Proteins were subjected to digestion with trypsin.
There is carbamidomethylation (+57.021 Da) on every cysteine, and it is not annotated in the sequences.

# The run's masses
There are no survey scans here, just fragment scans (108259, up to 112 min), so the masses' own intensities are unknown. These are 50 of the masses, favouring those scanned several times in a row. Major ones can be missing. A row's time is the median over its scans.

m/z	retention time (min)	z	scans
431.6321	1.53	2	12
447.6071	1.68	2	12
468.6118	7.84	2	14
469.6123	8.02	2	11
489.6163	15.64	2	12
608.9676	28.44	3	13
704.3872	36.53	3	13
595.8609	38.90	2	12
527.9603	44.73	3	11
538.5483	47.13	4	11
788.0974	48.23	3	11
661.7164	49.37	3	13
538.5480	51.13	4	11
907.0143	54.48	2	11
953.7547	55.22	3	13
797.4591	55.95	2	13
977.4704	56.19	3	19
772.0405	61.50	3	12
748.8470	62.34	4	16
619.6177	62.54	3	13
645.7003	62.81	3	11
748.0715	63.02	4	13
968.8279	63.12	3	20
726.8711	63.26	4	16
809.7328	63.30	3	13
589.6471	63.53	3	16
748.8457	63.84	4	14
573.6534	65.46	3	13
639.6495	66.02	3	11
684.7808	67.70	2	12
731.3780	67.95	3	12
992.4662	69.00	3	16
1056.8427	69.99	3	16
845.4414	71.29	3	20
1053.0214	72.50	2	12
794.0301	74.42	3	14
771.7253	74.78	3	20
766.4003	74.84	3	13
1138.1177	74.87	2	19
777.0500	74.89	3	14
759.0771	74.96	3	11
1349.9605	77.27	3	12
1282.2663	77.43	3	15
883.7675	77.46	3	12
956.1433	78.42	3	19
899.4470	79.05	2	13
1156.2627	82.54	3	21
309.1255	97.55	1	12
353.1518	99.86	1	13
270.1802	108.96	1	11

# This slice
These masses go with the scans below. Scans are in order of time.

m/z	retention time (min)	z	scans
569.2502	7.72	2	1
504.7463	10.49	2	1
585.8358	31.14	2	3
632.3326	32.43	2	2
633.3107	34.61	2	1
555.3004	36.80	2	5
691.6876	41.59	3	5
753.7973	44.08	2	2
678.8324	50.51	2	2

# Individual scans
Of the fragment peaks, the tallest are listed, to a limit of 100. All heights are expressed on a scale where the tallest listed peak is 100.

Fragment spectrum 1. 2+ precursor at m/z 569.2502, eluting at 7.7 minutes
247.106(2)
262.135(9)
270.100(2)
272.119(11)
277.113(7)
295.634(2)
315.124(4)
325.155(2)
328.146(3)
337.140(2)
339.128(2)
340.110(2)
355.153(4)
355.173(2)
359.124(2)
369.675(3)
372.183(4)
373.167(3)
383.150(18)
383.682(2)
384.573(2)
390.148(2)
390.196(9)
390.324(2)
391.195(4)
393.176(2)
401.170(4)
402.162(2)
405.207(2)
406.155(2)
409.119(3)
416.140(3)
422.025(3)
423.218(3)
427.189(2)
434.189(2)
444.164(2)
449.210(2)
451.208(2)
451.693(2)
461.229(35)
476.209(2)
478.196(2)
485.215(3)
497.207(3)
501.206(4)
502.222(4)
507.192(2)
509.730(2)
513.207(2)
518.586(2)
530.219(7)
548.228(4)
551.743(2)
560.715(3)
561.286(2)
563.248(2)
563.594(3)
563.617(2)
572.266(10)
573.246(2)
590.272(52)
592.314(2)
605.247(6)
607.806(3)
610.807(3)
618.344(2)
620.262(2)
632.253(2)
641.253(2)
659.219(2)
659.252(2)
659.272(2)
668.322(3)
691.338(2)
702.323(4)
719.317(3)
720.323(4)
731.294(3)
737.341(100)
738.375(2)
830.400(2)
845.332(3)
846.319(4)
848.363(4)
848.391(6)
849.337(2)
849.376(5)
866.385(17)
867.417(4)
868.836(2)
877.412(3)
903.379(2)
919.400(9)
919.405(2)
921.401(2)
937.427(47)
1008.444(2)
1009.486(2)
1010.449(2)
Peak labels:
m/z 262.135: y2 +DK
m/z 390.196: y3 +Q
m/z 461.229: y4 +A
m/z 590.272: y5 +E
m/z 295.634: y5(2+)
m/z 737.341: y6 +F
m/z 866.385: y7 +E
m/z 937.427: y8 +A
m/z 1008.444: y9 +A
m/z 272.119: b3 +EAA
m/z 401.170: b4 +E
m/z 548.228: b5 +F
m/z 372.183: y3-18
m/z 373.167: y3-17
m/z 572.266: y5-18
m/z 573.246: y5-17
m/z 719.317: y6-18
m/z 720.323: y6-17
m/z 848.391: y7-18
m/z 849.376: y7-17
m/z 919.405: y8-18
m/z 383.150: b4-18
m/z 530.219: b5-18
m/z 659.272: b6-18
m/z 315.124: int. AQD
m/z 406.155: int. EFE
m/z 444.164: int. EAQD
m/z 476.209: int. FEAQ
Proposed sequence: EAAEFEAQDK - 99%

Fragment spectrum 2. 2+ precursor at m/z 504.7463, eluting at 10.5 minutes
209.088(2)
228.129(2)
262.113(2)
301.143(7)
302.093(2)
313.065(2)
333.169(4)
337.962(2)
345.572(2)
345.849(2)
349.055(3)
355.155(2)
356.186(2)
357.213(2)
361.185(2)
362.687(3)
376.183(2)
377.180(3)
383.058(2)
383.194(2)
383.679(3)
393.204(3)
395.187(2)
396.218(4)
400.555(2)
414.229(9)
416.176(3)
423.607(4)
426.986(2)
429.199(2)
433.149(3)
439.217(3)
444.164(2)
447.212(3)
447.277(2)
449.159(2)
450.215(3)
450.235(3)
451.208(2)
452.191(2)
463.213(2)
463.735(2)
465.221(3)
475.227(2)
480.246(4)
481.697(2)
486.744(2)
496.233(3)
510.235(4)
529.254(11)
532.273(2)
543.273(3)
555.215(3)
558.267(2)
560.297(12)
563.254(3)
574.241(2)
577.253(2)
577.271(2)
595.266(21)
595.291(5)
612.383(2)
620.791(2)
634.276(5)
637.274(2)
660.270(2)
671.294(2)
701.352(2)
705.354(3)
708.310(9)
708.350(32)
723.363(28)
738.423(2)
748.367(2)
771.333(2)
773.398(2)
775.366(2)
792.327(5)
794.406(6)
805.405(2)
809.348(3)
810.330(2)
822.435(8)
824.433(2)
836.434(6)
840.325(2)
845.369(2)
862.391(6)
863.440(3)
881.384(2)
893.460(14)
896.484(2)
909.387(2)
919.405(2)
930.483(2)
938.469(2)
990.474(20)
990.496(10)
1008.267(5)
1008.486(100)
Peak labels:
m/z 333.169: y3 +ADK
m/z 480.246: y4 +F
m/z 595.266: y5 +D
m/z 708.350: y6 +I
m/z 836.434: y7 +K
m/z 893.460: y8 +G
m/z 301.143: b3 +DGK
m/z 414.229: b4 +I
m/z 529.254: b5 +D
m/z 862.391: b8 +FAD
m/z 463.213: y4-17
m/z 577.253: y5-18
m/z 396.218: b4-18
m/z 845.369: b8-17
m/z 496.233: parent-17(2+)
m/z 1008.486: parent
m/z 376.183: int. IDF
m/z 449.159: int. DFAD
Proposed sequence: DGKIDFADK - 80%; alternatively other - 20%

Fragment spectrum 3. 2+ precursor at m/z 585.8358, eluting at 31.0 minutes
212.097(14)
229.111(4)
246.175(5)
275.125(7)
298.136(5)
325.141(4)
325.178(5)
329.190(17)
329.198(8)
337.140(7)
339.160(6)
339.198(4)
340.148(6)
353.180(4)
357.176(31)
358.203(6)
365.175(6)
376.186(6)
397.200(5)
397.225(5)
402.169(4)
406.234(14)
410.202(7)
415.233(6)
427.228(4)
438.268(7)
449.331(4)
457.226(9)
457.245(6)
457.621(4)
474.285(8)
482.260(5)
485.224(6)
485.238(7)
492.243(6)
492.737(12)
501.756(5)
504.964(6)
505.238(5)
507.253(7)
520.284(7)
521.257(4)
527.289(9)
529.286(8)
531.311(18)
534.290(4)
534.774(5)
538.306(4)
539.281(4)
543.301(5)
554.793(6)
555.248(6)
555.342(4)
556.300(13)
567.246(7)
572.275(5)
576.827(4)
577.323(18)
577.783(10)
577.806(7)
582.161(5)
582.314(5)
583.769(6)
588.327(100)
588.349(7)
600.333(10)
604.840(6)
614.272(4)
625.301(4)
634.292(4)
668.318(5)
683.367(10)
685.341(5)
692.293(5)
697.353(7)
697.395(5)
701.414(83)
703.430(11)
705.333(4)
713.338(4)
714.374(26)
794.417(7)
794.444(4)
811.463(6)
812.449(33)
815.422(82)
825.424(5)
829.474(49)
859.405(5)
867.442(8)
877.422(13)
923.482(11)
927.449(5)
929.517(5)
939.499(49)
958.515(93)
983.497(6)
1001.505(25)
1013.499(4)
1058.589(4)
Peak labels:
m/z 474.285: y4
m/z 531.311: y5 +G
m/z 588.327: y6 +G
m/z 701.414: y7 +L
m/z 829.474: y8 +Q
m/z 415.233: y8(2+)
m/z 958.515: y9 +E
m/z 697.395: b7
m/z 811.463: y8-18
m/z 812.449: y8-17
m/z 406.234: y8-18(2+)
m/z 520.284: y10-18(2+)
m/z 576.827: parent-18(2+)
m/z 577.323: parent-17(2+)
m/z 357.176: int. VEQ
Proposed sequence: LVEQLGGEVVK - 99%

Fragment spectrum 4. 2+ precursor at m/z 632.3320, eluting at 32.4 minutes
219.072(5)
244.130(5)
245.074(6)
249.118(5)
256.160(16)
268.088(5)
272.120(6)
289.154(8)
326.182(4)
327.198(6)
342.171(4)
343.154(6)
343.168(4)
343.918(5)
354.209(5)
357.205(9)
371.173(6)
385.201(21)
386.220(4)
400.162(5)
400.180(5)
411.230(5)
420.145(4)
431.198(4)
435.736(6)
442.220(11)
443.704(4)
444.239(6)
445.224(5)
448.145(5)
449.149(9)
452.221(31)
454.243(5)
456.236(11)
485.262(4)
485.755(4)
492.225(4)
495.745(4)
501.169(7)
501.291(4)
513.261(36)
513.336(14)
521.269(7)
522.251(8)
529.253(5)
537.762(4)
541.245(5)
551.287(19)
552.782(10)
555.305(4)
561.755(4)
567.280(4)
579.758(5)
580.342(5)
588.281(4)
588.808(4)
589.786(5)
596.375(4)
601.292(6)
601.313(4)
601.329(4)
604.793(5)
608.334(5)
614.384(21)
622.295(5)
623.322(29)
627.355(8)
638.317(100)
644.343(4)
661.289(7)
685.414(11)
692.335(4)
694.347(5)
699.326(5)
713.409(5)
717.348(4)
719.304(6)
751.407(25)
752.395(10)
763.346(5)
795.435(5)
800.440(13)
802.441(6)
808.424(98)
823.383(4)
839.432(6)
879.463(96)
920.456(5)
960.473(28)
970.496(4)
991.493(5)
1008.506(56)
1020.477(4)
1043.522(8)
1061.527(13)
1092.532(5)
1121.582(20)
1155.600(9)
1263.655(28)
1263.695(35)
Peak labels:
m/z 289.154: y2 +NR
m/z 452.221: y3 +Y
m/z 551.287: y4 +V
m/z 638.317: y5 +S
m/z 751.407: y6 +I
m/z 808.424: y7 +G
m/z 879.463: y8 +A
m/z 1008.506: y9 +E
m/z 1121.582: y10 +I
m/z 256.160: b3 +AAI
m/z 385.201: b4 +E
m/z 456.236: b5 +A
m/z 513.261: b6 +G
m/z 495.745: y9-18(2+)
m/z 552.782: y10-17(2+)
m/z 608.334: b7-18
m/z 623.322: parent-18(2+)
m/z 1263.655: parent
Proposed sequence: AAIEAGISVYNR - 99%

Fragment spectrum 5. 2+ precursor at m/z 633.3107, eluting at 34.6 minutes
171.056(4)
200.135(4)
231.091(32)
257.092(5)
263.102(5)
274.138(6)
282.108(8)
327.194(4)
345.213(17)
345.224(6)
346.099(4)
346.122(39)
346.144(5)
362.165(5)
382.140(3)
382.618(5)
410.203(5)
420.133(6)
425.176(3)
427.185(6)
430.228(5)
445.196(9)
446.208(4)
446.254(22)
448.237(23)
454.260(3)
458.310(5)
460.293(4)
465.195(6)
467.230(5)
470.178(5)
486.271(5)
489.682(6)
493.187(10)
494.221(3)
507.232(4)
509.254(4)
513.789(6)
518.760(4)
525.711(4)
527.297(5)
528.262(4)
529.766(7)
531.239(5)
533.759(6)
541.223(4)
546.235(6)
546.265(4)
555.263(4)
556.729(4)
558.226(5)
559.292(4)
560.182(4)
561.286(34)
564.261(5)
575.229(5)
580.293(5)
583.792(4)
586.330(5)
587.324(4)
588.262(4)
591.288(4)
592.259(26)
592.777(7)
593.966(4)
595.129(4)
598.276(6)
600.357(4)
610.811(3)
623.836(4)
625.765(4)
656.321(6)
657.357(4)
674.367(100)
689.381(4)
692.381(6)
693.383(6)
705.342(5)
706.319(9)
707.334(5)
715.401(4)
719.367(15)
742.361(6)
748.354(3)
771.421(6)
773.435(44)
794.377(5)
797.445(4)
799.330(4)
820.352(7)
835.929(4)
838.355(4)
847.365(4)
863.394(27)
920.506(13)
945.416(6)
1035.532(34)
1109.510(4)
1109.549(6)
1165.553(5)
Peak labels:
m/z 345.213: y3 +PTK
m/z 446.254: y4 +T
m/z 561.286: y5 +D
m/z 674.367: y6 +I
m/z 773.435: y7 +V
m/z 920.506: y8 +F
m/z 1035.532: y9 +D
m/z 346.122: b3 +TED
m/z 493.187: b4 +F
m/z 592.259: b5 +V
m/z 705.342: b6 +I
m/z 465.195: a4
m/z 564.261: a5
m/z 263.102: int. DF
Proposed sequence: TEDFVIDTPTK - 99%

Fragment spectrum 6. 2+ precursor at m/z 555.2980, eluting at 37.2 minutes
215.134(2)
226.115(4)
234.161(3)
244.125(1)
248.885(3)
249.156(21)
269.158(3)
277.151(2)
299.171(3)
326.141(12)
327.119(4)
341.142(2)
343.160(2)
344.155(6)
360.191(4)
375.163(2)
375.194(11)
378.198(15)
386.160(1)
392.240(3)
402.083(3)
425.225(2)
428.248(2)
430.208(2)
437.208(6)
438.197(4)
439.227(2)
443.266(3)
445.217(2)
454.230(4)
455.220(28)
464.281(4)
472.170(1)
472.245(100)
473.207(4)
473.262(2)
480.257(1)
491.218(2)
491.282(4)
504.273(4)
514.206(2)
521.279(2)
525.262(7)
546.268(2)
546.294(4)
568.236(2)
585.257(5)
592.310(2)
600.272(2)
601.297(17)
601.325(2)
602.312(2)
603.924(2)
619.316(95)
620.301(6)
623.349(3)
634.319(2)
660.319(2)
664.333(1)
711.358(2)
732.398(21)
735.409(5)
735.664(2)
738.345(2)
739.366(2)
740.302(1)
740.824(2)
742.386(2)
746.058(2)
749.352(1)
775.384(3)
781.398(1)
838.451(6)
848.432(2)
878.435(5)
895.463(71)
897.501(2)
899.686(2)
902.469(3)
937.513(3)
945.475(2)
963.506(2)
Peak labels:
m/z 375.194: y3 +NNK
m/z 472.245: y4 +P
m/z 619.316: y5 +F
m/z 732.398: y6 +I
m/z 895.463: y7 +Y
m/z 215.134: b2 +TI
m/z 378.198: b3 +Y
m/z 491.282: b4 +I
m/z 735.409: b6 +FP
m/z 963.506: b8 +NN
m/z 244.125: y2-17
m/z 455.220: y4-17
m/z 878.435: y7-17
m/z 360.191: b3-18
m/z 945.475: b8-18
m/z 546.294: parent-18(2+)
m/z 249.156: int. IY-28
m/z 277.151: int. IY
m/z 326.141: int. PNN
m/z 473.207: int. FPNN
Proposed sequence: TIYIFPNNK - 99%

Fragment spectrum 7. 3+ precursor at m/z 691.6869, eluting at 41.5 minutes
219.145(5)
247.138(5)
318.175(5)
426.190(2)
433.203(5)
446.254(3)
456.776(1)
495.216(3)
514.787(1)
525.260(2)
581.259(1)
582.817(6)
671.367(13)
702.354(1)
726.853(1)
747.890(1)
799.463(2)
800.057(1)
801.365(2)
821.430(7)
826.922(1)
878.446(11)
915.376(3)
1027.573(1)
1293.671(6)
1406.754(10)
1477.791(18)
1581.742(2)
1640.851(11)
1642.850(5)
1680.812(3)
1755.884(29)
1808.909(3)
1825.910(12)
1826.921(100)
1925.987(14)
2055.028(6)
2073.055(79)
Peak labels:
m/z 446.254: y4
m/z 671.367: y7 +PAG
m/z 799.463: y8 +K
m/z 456.776: y9(2+) +I
m/z 1027.573: y10 +D
m/z 582.817: y11(2+) +H
m/z 1293.671: y12 +E
m/z 1406.754: y13 +L
m/z 1477.791: y14 +A
m/z 1640.851: y15 +Y
m/z 1755.884: y16 +D
m/z 878.446: y16(2+)
m/z 1826.921: y17 +A
m/z 1925.987: y18 +V
m/z 318.175: b3 +FVA
m/z 433.203: b4 +D
m/z 581.259: b10(2+)
m/z 1808.909: y17-18
m/z 1680.812: b16-18
m/z 219.145: a2
m/z 2073.055: parent
m/z 495.216: int. LEHD
m/z 525.260: int. PAGAEV
Proposed sequence: FVADYALEHDIKPAGAEVK - 99%

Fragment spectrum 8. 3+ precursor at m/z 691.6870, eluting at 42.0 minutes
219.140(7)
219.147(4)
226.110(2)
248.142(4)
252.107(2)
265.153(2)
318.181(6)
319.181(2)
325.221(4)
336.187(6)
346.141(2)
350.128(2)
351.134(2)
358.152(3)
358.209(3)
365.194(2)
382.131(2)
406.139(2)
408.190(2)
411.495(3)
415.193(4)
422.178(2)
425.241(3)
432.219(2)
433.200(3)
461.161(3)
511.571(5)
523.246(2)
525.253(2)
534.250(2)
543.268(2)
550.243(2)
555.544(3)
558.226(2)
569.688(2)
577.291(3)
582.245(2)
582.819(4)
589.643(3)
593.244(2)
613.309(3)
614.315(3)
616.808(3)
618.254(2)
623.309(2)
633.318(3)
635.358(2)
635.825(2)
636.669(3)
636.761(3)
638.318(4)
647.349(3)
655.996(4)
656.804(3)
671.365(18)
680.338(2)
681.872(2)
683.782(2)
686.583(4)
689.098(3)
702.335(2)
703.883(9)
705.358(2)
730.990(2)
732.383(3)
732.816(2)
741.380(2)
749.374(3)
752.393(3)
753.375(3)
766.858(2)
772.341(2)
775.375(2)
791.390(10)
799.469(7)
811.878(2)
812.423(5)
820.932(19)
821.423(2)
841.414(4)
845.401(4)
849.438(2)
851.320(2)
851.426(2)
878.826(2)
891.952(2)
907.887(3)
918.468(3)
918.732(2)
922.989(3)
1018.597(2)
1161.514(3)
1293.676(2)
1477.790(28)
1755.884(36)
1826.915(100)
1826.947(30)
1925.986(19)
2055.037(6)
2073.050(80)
The same precursor as scan 7 and at about the same time. Shared peaks include that scan's y7, y8, y11(2+), y12, y14, y16, y17 and y18.
Peak labels:
m/z 671.365: y7
m/z 336.187: y7(2+)
m/z 799.469: y8 +K
m/z 582.819: y11(2+) +HDI
m/z 1293.676: y12 +E
m/z 647.349: y12(2+)
m/z 703.883: y13(2+) +L
m/z 1477.790: y14 +A
m/z 820.932: y15(2+) +Y
m/z 1755.884: y16 +D
m/z 1826.915: y17 +A
m/z 1925.986: y18 +V
m/z 318.181: b3 +FVA
m/z 433.200: b4 +D
m/z 1161.514: b10
m/z 812.423: y15-17(2+)
m/z 415.193: b4-18
m/z 741.380: b13-18(2+)
m/z 841.414: b16-17(2+)
m/z 219.147: a2
m/z 2073.050: parent
m/z 382.131: int. EHD
Proposed sequence: FVADYALEHDIKPAGAEVK - 99%

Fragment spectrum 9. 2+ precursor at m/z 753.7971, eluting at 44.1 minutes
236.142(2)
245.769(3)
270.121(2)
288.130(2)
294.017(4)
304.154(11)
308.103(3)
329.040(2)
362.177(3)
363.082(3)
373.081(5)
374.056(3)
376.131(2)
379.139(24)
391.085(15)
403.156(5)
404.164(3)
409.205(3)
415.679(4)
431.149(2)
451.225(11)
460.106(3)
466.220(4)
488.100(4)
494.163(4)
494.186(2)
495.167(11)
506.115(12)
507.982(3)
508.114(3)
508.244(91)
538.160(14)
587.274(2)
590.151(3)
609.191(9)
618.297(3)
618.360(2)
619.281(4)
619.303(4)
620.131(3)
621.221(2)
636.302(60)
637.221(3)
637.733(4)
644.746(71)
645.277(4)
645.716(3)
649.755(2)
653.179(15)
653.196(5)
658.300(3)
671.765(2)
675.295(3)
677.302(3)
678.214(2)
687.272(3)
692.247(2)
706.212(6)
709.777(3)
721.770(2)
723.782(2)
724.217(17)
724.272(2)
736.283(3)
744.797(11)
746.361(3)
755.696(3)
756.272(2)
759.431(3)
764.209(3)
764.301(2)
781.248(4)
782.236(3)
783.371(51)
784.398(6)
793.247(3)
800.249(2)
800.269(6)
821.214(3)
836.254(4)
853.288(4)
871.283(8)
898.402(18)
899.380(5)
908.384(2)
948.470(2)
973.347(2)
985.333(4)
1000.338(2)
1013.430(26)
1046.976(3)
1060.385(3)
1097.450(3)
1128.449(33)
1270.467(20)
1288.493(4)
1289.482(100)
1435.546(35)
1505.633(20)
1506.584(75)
Peak labels:
m/z 451.225: y3 +FER
m/z 508.244: y4 +G
m/z 636.302: y5 +Q
m/z 783.371: y6 +F
m/z 898.402: y7 +D
m/z 1013.430: y8 +D
m/z 1128.449: y9 +D
m/z 644.746: y10(2+) +C
m/z 1435.546: y11 +F
m/z 379.139: b3 +AFC
m/z 494.163: b4 +D
m/z 609.191: b5 +D
m/z 724.217: b6 +D
m/z 871.283: b7 +F
m/z 618.297: y5-18
m/z 619.281: y5-17
m/z 1270.467: y10-18
m/z 706.212: b6-18
m/z 744.797: parent-18(2+)
m/z 1506.584: parent
m/z 308.103: int. FC
m/z 391.085: int. CDD
m/z 506.115: int. CDDD
Proposed sequence: AFCDDDFQGFER - 99%

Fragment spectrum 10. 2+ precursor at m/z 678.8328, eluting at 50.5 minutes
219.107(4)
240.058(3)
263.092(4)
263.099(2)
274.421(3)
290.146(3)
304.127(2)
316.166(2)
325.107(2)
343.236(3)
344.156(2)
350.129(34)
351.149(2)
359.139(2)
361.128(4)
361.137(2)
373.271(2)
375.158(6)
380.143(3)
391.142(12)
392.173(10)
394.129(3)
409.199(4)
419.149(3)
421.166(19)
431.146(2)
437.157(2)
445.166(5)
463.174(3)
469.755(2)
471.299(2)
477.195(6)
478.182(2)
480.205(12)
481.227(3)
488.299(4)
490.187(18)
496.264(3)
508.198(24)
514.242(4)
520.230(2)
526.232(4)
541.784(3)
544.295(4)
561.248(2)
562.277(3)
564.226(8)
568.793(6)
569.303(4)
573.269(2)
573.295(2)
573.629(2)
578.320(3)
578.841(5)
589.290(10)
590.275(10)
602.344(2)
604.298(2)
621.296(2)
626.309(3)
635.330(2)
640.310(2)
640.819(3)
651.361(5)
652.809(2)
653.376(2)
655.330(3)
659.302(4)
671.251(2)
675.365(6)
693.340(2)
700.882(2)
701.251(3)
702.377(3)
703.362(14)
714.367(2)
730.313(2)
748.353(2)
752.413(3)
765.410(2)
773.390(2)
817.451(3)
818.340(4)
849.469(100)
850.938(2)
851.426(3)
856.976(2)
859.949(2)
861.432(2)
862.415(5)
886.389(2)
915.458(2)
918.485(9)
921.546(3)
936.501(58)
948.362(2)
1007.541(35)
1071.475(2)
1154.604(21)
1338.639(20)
Peak labels:
m/z 373.271: y3 +LIK
m/z 488.299: y4 +D
m/z 651.361: y5 +Y
m/z 752.413: y6 +T
m/z 849.469: y7 +P
m/z 936.501: y8 +S
m/z 1007.541: y9 +A
m/z 1154.604: y10 +F
m/z 635.330: y11(2+) +D
m/z 350.129: b3 +SDF
m/z 421.166: b4 +A
m/z 508.198: b5 +S
m/z 918.485: y8-18
m/z 568.793: y10-18(2+)
m/z 569.303: y10-17(2+)
m/z 626.309: y11-18(2+)
m/z 490.187: b5-18
m/z 480.205: a5
m/z 263.099: int. DF
m/z 380.143: int. TYD
m/z 477.195: int. PTYD
m/z 590.275: int. PTYDL
m/z 703.362: int. PTYDLI
Proposed sequence: SDFASPTYDLIK - 99%

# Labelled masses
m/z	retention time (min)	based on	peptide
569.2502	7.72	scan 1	EAAEFEAQDK
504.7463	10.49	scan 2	DGKIDFADK (uncertain)
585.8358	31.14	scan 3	LVEQLGGEVVK
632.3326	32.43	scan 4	AAIEAGISVYNR
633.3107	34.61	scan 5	TEDFVIDTPTK
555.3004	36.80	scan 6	TIYIFPNNK
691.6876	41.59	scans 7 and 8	FVADYALEHDIKPAGAEVK
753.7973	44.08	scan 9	AFCDDDFQGFER
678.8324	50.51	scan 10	SDFASPTYDLIK